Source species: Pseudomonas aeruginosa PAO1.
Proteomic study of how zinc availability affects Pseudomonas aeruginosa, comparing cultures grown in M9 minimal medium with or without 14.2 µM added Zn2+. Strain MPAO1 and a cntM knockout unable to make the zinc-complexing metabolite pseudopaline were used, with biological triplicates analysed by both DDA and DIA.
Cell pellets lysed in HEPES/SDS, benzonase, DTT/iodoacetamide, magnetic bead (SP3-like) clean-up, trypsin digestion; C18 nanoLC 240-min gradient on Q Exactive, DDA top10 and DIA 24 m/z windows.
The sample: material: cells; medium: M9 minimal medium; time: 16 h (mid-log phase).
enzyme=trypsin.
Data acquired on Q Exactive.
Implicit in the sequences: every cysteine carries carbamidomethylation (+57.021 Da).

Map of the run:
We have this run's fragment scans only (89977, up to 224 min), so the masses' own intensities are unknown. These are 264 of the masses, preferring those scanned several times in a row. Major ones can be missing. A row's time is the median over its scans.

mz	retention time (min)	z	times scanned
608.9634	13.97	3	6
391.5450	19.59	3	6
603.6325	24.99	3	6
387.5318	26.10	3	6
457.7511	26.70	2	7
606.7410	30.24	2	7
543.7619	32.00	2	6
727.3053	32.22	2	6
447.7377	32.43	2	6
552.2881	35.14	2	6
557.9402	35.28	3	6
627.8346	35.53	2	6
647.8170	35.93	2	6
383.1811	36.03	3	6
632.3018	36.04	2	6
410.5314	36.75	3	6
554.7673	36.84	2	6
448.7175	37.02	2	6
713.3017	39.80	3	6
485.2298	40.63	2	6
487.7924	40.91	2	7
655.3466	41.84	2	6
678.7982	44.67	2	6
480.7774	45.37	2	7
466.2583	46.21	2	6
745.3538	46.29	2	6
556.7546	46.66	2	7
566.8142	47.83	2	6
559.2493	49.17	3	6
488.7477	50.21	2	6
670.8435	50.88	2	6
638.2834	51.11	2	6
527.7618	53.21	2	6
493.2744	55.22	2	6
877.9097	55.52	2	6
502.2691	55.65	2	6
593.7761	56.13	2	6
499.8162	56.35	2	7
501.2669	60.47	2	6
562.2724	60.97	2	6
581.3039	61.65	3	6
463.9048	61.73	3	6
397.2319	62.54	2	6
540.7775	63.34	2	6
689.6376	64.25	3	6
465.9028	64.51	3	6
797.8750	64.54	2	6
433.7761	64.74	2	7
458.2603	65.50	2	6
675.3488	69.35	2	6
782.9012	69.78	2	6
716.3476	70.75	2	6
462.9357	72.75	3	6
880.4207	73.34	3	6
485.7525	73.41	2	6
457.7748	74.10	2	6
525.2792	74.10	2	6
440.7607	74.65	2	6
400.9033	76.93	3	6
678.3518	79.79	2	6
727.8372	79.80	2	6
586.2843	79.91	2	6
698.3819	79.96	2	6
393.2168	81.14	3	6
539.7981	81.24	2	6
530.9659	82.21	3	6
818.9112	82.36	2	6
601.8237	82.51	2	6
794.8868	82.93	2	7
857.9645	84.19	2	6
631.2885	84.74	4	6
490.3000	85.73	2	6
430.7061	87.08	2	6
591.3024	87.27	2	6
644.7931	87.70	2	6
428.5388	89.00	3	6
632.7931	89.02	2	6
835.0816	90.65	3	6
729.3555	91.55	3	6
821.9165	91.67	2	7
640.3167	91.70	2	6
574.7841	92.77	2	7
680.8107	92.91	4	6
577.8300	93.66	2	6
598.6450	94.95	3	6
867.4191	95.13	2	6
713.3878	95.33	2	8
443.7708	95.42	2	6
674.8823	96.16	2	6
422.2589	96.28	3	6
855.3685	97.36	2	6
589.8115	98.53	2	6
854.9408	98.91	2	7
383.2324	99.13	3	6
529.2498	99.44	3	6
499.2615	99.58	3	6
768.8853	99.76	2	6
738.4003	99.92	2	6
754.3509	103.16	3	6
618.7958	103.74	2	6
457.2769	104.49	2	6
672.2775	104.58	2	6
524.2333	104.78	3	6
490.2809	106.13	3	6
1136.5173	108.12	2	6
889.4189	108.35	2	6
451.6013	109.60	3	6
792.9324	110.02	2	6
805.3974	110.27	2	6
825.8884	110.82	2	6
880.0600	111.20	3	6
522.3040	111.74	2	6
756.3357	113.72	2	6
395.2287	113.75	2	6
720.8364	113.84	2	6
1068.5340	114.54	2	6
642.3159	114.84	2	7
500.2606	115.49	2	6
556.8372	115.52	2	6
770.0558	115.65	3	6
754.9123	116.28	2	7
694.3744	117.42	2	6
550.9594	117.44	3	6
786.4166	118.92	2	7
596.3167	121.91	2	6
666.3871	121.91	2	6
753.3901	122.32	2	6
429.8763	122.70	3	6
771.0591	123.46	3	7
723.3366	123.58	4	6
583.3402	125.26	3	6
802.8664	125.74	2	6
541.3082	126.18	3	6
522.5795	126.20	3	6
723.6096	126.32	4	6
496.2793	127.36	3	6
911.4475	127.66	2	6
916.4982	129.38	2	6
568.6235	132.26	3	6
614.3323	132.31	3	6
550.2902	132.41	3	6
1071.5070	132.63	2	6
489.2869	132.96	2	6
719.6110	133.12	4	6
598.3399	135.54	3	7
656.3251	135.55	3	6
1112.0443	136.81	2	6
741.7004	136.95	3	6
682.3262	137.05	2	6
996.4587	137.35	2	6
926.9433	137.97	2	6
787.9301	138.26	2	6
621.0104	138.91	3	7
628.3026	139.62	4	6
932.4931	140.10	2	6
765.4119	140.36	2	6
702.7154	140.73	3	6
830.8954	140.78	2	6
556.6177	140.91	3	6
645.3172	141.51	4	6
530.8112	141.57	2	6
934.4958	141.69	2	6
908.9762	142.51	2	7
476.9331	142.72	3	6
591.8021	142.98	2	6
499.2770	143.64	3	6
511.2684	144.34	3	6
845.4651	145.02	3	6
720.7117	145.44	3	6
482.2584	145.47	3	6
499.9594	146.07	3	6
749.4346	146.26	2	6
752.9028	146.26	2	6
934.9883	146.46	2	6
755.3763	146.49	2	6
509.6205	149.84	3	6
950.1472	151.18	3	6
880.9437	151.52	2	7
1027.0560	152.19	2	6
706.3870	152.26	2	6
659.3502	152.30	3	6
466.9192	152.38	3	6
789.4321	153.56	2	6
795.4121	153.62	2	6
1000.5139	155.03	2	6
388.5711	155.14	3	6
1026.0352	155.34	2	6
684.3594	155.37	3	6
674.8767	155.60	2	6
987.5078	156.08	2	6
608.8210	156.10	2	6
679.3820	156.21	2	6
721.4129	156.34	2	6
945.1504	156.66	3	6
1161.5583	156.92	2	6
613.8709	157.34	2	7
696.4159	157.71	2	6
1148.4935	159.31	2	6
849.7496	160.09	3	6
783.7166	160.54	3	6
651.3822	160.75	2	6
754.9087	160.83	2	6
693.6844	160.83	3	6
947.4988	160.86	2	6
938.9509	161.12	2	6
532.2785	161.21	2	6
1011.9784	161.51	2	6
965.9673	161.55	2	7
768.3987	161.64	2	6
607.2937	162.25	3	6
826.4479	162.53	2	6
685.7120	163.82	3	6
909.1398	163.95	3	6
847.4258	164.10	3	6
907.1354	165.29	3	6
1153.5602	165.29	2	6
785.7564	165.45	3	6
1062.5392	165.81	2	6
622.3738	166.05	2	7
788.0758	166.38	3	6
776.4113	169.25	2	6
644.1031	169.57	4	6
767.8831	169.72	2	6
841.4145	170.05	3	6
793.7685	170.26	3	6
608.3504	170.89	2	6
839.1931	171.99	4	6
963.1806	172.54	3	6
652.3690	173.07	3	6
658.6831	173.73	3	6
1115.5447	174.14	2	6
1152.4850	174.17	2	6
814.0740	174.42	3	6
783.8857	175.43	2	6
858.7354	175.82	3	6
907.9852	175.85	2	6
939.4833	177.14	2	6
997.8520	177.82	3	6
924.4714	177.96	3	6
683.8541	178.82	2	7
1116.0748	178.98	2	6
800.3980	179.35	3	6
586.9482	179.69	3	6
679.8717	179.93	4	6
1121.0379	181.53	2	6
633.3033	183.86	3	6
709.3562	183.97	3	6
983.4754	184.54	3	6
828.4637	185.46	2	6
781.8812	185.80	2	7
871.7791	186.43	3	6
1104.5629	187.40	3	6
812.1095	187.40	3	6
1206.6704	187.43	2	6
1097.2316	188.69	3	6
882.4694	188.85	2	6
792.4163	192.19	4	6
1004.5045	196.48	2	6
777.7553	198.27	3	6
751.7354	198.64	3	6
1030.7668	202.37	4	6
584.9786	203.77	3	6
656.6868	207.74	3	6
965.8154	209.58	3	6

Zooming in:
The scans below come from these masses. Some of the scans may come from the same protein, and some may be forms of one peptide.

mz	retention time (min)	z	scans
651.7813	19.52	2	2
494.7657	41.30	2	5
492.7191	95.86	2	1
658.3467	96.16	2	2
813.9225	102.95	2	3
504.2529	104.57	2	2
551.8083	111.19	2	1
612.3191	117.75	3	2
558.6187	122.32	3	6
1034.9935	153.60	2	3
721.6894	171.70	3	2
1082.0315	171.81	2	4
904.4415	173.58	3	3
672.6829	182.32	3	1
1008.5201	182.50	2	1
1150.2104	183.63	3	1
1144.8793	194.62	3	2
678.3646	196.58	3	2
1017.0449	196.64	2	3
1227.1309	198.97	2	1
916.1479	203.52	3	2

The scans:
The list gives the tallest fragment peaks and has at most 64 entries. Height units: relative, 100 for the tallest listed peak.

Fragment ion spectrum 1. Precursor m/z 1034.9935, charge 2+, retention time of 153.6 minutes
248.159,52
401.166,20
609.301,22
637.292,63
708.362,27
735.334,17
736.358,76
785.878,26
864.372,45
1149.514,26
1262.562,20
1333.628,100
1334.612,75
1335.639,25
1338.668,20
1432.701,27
Proposed sequence: no peptide assigned

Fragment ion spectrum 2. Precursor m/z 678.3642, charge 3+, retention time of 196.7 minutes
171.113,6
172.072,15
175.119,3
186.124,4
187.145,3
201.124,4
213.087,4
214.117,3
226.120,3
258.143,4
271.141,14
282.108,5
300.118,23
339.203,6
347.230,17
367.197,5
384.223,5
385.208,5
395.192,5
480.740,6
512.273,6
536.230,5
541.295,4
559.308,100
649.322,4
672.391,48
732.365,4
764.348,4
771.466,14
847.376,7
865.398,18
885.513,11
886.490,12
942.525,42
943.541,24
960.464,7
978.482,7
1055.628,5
Proposed sequence: LGYDSLDTLIGNVIPDSIK
Est. probability: 99%
From: Glycine dehydrogenase (decarboxylating) 1 (gcvP1, Q9I137)
Ions assigned: 559.31 y5, 672.39 y6, 942.53 y9, 300.12 internal PDS, 865.40 b8, 347.23 y3, 172.07 internal GN, 771.47 y7, 271.14 internal GNV, 885.51 y8, 978.48 b9, 847.38 b8-H2O, 960.46 b9-H2O, 171.11 b2, 282.11 internal PDS-H2O, 384.22 internal IGNV, 1055.63 y10, 536.23 b5, 649.32 b6, 541.30 y5-H2O, 764.35 b7, 201.12 internal SL, 213.09 internal PD

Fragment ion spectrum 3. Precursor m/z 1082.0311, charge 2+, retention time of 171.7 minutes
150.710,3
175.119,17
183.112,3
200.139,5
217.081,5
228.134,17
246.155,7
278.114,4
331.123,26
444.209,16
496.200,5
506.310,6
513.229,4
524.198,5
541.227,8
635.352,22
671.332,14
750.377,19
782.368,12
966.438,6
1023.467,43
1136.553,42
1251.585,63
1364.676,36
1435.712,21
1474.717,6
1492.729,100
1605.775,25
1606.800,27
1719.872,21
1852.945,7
Proposed sequence: TDNLNLGAIDLGTDDEFIAR
Est. probability: 99%
From: Glycine dehydrogenase (decarboxylating) 1 (gcvP1, Q9I137)
Ions assigned: 1492.73 y14, 1251.59 y11, 1023.47 y9, 1136.55 y10, 1364.68 y12, 331.12 b3, 635.35 y5, 1435.71 y13, 1719.87 y16, 750.38 y6, 175.12 y1, 228.13 internal NL, 444.21 b4, 671.33 b6, 782.37 b8-NH3, 541.23 b5-NH3, 246.16 y2, 1474.72 y14-H2O, 966.44 y8, 506.31 y4, 217.08 b2, 200.14 internal NL-CO

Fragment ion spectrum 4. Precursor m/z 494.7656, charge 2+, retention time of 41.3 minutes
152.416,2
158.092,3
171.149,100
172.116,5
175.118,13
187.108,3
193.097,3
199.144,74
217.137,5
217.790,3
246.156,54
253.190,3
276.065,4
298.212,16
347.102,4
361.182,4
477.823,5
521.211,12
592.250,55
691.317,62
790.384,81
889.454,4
Proposed sequence: VVVVACDAR
Est. probability: 99%
From: Glycine dehydrogenase (decarboxylating) 1 (gcvP1, Q9I137)
Ions assigned: 171.15 a2, 790.38 y7, 199.14 b2, 691.32 y6, 592.25 y5, 246.16 y2, 298.21 b3, 175.12 y1, 521.21 y4, 889.45 y8, 361.18 y3, 276.07 internal CD, 347.10 internal ACD, 158.09 y1-NH3

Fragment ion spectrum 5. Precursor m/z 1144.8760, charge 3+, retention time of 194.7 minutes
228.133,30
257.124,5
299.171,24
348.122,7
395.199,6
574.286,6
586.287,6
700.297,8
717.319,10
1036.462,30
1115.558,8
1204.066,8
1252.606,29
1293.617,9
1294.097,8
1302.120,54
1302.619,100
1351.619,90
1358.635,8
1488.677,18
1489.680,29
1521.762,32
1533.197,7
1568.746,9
Proposed sequence: LNAASEMIPVTWAEFGNLHPFAPAEQSEGYR
Est. probability: 90%
From: Glycine dehydrogenase (decarboxylating) 1 (gcvP1, Q9I137)
Ions assigned: 1302.62 y23++ 13C, 1351.62 y12, 1302.12 y23++, 228.13 b2, 1036.46 y9, 1489.68 y13 13C, 299.17 b3, 1488.68 y13, 717.32 b7, 1293.62 y23-NH3++, 1358.64 y24++, 1204.07 y21++, 700.30 b7-NH3, 348.12 internal SEM, 395.20 y3, 586.29 b6, 257.12 internal NAA

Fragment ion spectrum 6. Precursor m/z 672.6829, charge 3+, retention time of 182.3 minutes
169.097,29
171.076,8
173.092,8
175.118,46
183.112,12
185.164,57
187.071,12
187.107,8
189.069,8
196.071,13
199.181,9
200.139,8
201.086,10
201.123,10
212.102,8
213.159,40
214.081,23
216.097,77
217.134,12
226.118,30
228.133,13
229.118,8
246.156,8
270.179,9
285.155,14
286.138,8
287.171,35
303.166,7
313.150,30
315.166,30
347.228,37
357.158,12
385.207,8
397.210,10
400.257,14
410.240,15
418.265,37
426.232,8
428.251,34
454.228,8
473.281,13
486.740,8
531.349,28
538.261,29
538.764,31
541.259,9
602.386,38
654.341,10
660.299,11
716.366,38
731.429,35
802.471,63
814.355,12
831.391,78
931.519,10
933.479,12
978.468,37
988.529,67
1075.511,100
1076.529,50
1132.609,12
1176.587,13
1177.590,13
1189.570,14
Proposed sequence: GSSVLDLPAGMGEAEALASLK
Est. probability: 90%
From: Glycine dehydrogenase (decarboxylating) 1 (gcvP1, Q9I137)
Ions assigned: 988.53 y10, 802.47 y8, 602.39 y6, 347.23 y3, 418.27 y4, 731.43 y7, 226.12 internal PAG, 313.15 b4-H2O, 531.35 y5, 214.08 b3-H2O, 400.26 y4-H2O, 1177.59 y12 13C, 1176.59 y12, 357.16 internal PAGM, 201.12 y4-NH3++, 397.21 internal DLPA, 654.34 b7-H2O, 541.26 b6-H2O, 385.21 internal AEAL, 426.23 b5-H2O
Apparently also in the isolation window: SGAVLVGMLNPFDNENIAR [z=3] - 175.12 y1, 216.10 b3, 246.16 y2, 315.17 b4, 428.25 b5, 473.28 y4, 716.37 y6, 831.39 y7, 978.47 y8, 1075.51 y9

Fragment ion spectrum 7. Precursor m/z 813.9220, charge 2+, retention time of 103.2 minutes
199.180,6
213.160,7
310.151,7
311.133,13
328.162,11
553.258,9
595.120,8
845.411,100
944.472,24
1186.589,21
Proposed sequence: QAQLELVPGSEVGGSR
Est. probability: 90%
From: POTRA domain-containing protein (PA2463, Q9I119)
Ions assigned: 845.41 y9, 944.47 y10, 1186.59 y12, 311.13 b3-NH3, 328.16 b3, 553.26 b5-NH3, 213.16 internal LV, 310.15 b3-H2O

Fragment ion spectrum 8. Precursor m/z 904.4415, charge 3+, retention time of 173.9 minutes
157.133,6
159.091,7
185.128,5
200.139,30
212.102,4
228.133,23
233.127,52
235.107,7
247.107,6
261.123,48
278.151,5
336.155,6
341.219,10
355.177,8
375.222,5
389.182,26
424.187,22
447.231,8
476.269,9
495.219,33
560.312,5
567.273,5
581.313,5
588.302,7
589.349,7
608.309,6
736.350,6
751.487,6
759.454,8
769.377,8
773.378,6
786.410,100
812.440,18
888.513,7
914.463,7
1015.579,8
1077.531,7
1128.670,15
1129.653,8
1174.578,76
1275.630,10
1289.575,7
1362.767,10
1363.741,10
Proposed sequence: NLLENPAWYTAYTPYQPEISQGR
Est. probability: 90%
From: Glycine dehydrogenase (decarboxylating) 1 (gcvP1, Q9I137)
Ions assigned: 786.41 y7, 1174.58 y10, 233.13 internal PY-CO, 261.12 internal PY, 200.14 a2, 389.18 internal PYQ, 228.13 b2, 1275.63 y11, 341.22 b3, 447.23 y4, 355.18 internal PAW, 769.38 y7-NH3, 159.09 imm(W), 1077.53 y9, 914.46 y8, 235.11 internal AY, 336.16 internal YTA, 560.31 y5, 567.27 b5-NH3, 212.10 internal NP

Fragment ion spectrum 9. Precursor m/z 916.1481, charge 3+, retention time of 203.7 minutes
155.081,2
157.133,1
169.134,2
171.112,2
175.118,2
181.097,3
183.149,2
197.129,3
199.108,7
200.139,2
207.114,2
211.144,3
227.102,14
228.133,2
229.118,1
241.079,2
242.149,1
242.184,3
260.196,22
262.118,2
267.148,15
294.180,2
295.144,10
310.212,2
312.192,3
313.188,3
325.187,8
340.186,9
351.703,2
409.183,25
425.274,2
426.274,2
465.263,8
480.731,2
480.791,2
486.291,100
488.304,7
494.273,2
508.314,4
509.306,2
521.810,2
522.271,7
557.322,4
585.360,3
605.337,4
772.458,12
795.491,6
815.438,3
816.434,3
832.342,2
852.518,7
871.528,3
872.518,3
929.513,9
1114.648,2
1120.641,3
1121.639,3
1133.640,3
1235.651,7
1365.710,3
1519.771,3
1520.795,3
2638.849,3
Proposed sequence: FFNLPTILTTSFEDGPNGPLVPELK
Est. probability: 90%
From: Probable hydrolase (PA1202, Q9I4D6)
Ions assigned: 486.29 y4, 409.18 b3, 260.20 y2, 267.15 a2, 227.10 internal PE, 295.14 b2, 340.19 internal PEL, 929.51 b8-NH3, 325.19 internal NLP, 522.27 b4, 852.52 y8, 199.11 internal PT, 1235.65 b11, 795.49 y7, 312.19 internal LPT, 242.18 y2-H2O, 585.36 y5, 211.14 internal LP, 1365.71 b12-NH3, 1121.64 y11 13C, 181.10 internal PT-H2O, 816.43 b7-NH3, 197.13 internal VP, 1120.64 y11, 815.44 b7-H2O, 494.27 a4, 169.13 internal VP-CO, 294.18 internal LPT-H2O, 200.14 internal NL-CO, 183.15 internal LP-CO, 310.21 internal PLV, 425.27 internal LPTI, 155.08 internal GP, 262.12 internal FN, 228.13 internal NL
Apparently also in the isolation window: LGHTPVPVQLAIGAEENFVGQVDLIK [z=3] - 171.11 b2, 488.30 y4, 605.34 b6, 772.46 y7, 871.53 y8

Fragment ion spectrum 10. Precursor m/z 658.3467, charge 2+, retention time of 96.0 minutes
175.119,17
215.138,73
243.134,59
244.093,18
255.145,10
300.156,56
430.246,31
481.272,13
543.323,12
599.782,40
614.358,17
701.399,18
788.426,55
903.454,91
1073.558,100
Proposed sequence: LEGLDSSALASPR
Est. probability: 99%
From: POTRA domain-containing protein (PA2463, Q9I119)
Ions assigned: 1073.56 y11, 903.45 y9, 215.14 a2, 243.13 b2, 300.16 b3, 788.43 y8, 701.40 y7, 175.12 y1, 614.36 y6, 543.32 y5, 255.15 y2-NH3

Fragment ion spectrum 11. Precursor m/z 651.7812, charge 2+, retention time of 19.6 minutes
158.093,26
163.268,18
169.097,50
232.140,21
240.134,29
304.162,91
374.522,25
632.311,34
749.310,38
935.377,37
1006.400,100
Proposed sequence: GAPAAADASGDDER
Est. probability: 90%
From: POTRA domain-containing protein (PA2463, Q9I119)
Ions assigned: 1006.40 y10, 304.16 y2, 169.10 internal AP, 749.31 y7, 935.38 y9, 240.13 internal APA, 158.09 y1-NH3

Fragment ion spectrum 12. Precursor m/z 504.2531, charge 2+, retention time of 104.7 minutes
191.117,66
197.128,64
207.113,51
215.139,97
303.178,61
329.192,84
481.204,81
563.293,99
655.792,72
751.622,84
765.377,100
Proposed sequence: ELAMSFPGR
Est. probability: 90%
From: POTRA domain-containing protein (PA2463, Q9I119)
Ions assigned: 765.38 y7, 563.29 y5, 215.14 a2, 329.19 y3

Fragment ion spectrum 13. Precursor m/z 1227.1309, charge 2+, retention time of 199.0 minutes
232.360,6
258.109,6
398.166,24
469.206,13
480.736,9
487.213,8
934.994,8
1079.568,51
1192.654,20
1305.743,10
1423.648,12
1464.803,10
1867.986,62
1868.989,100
Proposed sequence: EGAVSAAPYGSASILPITWMYIR
Est. probability: 60%
From: Glycine dehydrogenase (decarboxylating) 1 (gcvP1, Q9I137), if the peptide is right
Ions assigned: 1868.99 y16 13C, 1867.99 y16, 1079.57 y8, 1192.65 y9, 1305.74 y10, 258.11 b3

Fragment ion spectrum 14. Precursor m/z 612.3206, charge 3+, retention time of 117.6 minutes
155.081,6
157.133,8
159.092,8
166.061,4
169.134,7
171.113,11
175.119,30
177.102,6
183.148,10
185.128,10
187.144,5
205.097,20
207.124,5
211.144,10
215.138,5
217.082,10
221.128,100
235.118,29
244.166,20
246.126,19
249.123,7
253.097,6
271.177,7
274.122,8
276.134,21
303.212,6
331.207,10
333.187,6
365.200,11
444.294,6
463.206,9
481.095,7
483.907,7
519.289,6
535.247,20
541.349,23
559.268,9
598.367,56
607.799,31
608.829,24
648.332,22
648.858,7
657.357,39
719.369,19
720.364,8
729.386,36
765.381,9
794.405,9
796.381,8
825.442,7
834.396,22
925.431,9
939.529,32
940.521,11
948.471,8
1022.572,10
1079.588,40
Proposed sequence: TFCIPHGGGGPGVGPIGVR
Est. probability: 90%
From: Glycine dehydrogenase (decarboxylating) 1 (gcvP1, Q9I137)
Ions assigned: 221.13 a2, 598.37 y6, 1079.59 y13, 657.36 y15++, 175.12 y1, 608.83 y14++, 541.35 y5, 1022.57 y12, 331.21 y3, 463.21 internal PHGGGG, 249.12 b2, 271.18 y5++, 444.29 y4

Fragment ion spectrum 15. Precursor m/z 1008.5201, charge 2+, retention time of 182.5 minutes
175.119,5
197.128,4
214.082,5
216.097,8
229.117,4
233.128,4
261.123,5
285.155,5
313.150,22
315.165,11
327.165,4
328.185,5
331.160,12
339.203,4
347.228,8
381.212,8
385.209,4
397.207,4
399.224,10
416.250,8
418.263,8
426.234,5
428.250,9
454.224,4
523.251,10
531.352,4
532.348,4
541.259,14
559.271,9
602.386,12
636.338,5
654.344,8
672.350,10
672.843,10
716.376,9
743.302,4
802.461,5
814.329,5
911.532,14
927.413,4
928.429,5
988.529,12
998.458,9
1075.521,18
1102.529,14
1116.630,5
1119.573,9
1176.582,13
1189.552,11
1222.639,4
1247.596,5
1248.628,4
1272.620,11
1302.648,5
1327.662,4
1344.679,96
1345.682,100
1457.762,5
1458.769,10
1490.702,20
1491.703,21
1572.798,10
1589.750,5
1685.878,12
The same neutral mass as scan 6, at another charge and at about the same time. Shared peaks include scan 6's y3, y4, y5, y6, y8, y10 and y12.
Proposed sequence: GSSVLDLPAGMGEAEALASLK
Est. probability: 99%
From: Glycine dehydrogenase (decarboxylating) 1 (gcvP1, Q9I137)
Ions assigned: 1345.68 y14 13C, 1344.68 y14, 313.15 b4-H2O, 1102.53 y11-NH3, 541.26 b6-H2O, 1176.58 y12, 1685.88 y17, 331.16 b4, 988.53 y10, 602.39 y6, 1572.80 y16, 672.35 b7, 672.84 y14++, 559.27 b6, 1119.57 y11, 654.34 b7-H2O, 418.26 y4, 347.23 y3, 214.08 b3-H2O, 426.23 b5-H2O, 1457.76 y15, 328.19 internal VLD, 802.46 y8, 385.21 internal AEAL, 229.12 internal LD, 1327.66 y14-NH3, 339.20 internal LPAG, 531.35 y5, 397.21 internal DLPA
Apparently also in the isolation window: SGAVLVGMLNPFDNENIAR [z=2] - 175.12 y1, 216.10 b3, 315.17 b4, 428.25 b5, 1189.55 y10, 1302.65 y11, 1490.70 y13

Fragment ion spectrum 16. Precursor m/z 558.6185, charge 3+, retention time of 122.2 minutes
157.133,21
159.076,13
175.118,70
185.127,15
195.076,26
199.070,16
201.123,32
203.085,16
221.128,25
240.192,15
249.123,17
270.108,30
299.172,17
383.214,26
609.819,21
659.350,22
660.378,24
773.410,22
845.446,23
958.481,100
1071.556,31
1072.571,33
Proposed sequence: ASEMAILNANYIAHR
Est. probability: 99%
From: Glycine dehydrogenase (decarboxylating) 1 (gcvP1, Q9I137)
Ions assigned: 958.48 y8, 175.12 y1, 1071.56 y9, 270.11 b3-H2O, 383.21 y3, 773.41 y6, 157.13 internal AI-CO, 299.17 internal LNA, 203.09 internal MA, 185.13 internal AI, 159.08 b2

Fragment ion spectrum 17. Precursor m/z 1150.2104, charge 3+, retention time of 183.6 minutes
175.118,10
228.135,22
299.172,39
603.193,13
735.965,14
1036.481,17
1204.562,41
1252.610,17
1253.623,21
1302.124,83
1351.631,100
Against scan 5, the neutral mass is about 16.00 Da heavier. Shared peaks include scan 5's b2, b3, y9, y12 and y23++.
Proposed sequence: LNAASEM(+15.99)IPVTWAEFGNLHPFAPAEQSEGYR
Est. probability: 60%
From: Glycine dehydrogenase (decarboxylating) 1 (gcvP1, Q9I137), if the peptide is right
Ions assigned: 1351.63 y12, 1302.12 y23++, 299.17 b3, 228.14 b2, 1036.48 y9, 175.12 y1

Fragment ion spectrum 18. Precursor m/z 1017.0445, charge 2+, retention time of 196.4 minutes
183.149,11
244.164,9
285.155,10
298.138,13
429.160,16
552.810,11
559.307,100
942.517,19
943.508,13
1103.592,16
Proposed sequence: LGYDSLDTLIGNVIPDSIK
Est. probability: 60%
From: Glycine dehydrogenase (decarboxylating) 1 (gcvP1, Q9I137), if the peptide is right
Ions assigned: 559.31 y5, 942.52 y9, 285.16 internal IGN

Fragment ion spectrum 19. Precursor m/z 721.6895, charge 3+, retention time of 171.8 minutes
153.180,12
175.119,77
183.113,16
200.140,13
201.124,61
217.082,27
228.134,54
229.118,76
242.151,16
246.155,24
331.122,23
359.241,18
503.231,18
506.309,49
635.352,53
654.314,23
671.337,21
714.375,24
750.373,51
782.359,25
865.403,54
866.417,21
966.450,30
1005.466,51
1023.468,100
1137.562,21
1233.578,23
The same neutral mass as scan 3, at another charge and at about the same time. The peaks in common include that scan's b6, y1, y2, y4, y5, y6, y8 and y9.
Proposed sequence: TDNLNLGAIDLGTDDEFIAR
Est. probability: 99%
From: Glycine dehydrogenase (decarboxylating) 1 (gcvP1, Q9I137)
Ions assigned: 1023.47 y9, 175.12 y1, 229.12 internal ID, 201.12 internal ID-CO, 228.13 internal NL, 865.40 y7, 635.35 y5, 750.37 y6, 1005.47 y9-H2O, 506.31 y4, 966.45 y8, 217.08 b2, 782.36 b8-NH3, 246.16 y2, 654.31 b6-NH3, 1233.58 y11-H2O, 331.12 b3, 671.34 b6, 503.23 y9-H2O++, 359.24 y3, 242.15 internal LGA, 200.14 internal NL-CO

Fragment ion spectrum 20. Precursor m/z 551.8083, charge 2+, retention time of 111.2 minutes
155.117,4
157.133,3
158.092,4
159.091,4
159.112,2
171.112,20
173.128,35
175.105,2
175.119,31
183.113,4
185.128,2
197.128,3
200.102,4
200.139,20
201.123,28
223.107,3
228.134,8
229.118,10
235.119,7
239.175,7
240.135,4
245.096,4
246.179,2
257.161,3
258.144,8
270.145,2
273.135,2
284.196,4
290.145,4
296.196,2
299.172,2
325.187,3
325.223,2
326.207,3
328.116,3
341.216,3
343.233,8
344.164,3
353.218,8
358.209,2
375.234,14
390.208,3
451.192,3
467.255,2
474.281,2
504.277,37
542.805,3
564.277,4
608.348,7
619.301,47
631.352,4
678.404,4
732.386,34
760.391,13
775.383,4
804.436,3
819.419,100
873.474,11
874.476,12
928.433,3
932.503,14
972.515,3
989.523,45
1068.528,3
Proposed sequence: LGLSLDETVR
Est. probability: 99%
From: Glycine dehydrogenase (decarboxylating) 1 (gcvP1, Q9I137)
Ions assigned: 819.42 y7, 619.30 y5, 989.52 y9, 504.28 y4, 173.13 internal LS-CO, 732.39 y6, 175.12 y1, 201.12 internal LS, 171.11 b2, 375.23 y3, 932.50 y8, 229.12 internal LD, 258.14 internal GLS, 353.22 b4-H2O, 183.11 internal LS-H2O, 158.09 y1-NH3, 284.20 b3, 240.14 internal GLS-H2O, 257.16 y2-NH3, 542.81 p-H2O++, 358.21 y3-NH3

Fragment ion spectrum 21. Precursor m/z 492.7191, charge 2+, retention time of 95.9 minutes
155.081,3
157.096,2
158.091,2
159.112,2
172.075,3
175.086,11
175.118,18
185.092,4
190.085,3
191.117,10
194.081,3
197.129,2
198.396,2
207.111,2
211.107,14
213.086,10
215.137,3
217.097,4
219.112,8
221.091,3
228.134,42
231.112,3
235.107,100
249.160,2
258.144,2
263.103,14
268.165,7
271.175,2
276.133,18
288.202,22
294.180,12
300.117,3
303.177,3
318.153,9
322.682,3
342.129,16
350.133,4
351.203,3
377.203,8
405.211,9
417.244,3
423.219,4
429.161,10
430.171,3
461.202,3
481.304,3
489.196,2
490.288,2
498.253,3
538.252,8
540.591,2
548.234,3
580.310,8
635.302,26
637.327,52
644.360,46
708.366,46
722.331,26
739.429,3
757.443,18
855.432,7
Proposed sequence: DFSPDEFK
Est. probability: 99%
From: Probable hydrolase (PA1202, Q9I4D6)
Ions assigned: 235.11 a2, 722.33 y6, 635.30 y5, 342.13 internal PDE, 263.10 b2, 294.18 y2, 429.16 internal SPDE, 405.21 y3-H2O, 318.15 y5++, 538.25 y4, 350.13 b3, 423.22 y3, 300.12 internal SPD, 489.20 internal PDEF
Apparently also in the isolation window: GAFAGYEIR [z=2] - 175.12 y1, 276.13 b3, 288.20 y2, 417.24 y3, 580.31 y4, 637.33 y5, 708.37 y6, 855.43 y7

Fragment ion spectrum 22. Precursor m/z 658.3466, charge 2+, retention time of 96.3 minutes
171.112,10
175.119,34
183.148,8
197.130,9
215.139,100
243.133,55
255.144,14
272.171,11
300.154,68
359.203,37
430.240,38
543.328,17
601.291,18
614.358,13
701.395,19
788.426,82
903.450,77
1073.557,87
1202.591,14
The same precursor as scan 10 and at about the same time. The peaks in common include scan 10's b3, y1, y5, y6, y7, y8, y9 and y11.
Proposed sequence: LEGLDSSALASPR
Est. probability: 99%
From: POTRA domain-containing protein (PA2463, Q9I119)
Ions assigned: 215.14 a2, 1073.56 y11, 788.43 y8, 903.45 y9, 300.15 b3, 243.13 b2, 430.24 y4, 359.20 y3, 175.12 y1, 701.40 y7, 543.33 y5, 1202.59 y12, 255.14 y2-NH3, 614.36 y6, 272.17 y2, 171.11 internal GL

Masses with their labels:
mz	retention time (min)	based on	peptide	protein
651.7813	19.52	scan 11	GAPAAADASGDDER	POTRA domain-containing protein (Q9I119)
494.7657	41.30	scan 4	VVVVACDAR	gcvP1
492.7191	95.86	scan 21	DFSPDEFK	Probable hydrolase (Q9I4D6)
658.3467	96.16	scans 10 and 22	LEGLDSSALASPR	POTRA domain-containing protein (Q9I119)
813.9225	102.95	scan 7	QAQLELVPGSEVGGSR	POTRA domain-containing protein (Q9I119)
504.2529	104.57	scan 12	ELAMSFPGR	POTRA domain-containing protein (Q9I119)
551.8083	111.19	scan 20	LGLSLDETVR	gcvP1
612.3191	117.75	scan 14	TFCIPHGGGGPGVGPIGVR	gcvP1
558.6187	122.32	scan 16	ASEMAILNANYIAHR	gcvP1
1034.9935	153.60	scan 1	unlabelled	-
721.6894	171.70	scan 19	TDNLNLGAIDLGTDDEFIAR	gcvP1
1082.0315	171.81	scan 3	TDNLNLGAIDLGTDDEFIAR	gcvP1
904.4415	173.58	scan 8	NLLENPAWYTAYTPYQPEISQGR	gcvP1
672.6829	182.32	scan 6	GSSVLDLPAGMGEAEALASLK	gcvP1
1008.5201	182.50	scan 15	GSSVLDLPAGMGEAEALASLK	gcvP1
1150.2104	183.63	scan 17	LNAASEM(+15.99)IPVTWAEFGNLHPFAPAEQSEGYR (uncertain)	gcvP1, if the peptide is right
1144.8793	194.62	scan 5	LNAASEMIPVTWAEFGNLHPFAPAEQSEGYR	gcvP1
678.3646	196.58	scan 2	LGYDSLDTLIGNVIPDSIK	gcvP1
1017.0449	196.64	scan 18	LGYDSLDTLIGNVIPDSIK (uncertain)	gcvP1, if the peptide is right
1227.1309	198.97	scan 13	EGAVSAAPYGSASILPITWMYIR (uncertain)	gcvP1, if the peptide is right
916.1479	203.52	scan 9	FFNLPTILTTSFEDGPNGPLVPELK	Probable hydrolase (Q9I4D6)

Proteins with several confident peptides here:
- Scans 2, 3, 4, 5, 6, 8, 14, 15, 16, 19 and 20: 9 peptides of Glycine dehydrogenase (decarboxylating) 1 (gcvP1, Q9I137). These scans cover residues 2-21, 37-76, 105-127, 425-434, 519-549, 622-630, 712-730 and 779-793 of its 959 residues. Scans 13, 17 and 18 may belong here too.
- Scans 7, 10, 11, 12 and 22: 4 peptides of POTRA domain-containing protein (PA2463, Q9I119). These scans cover residues 59-72, 151-172 and 196-211 of its 565 residues.
- Scans 9 and 21: 2 peptides of Probable hydrolase (PA1202, Q9I4D6). These scans cover residues 30-37 and 49-73 of its 205 residues.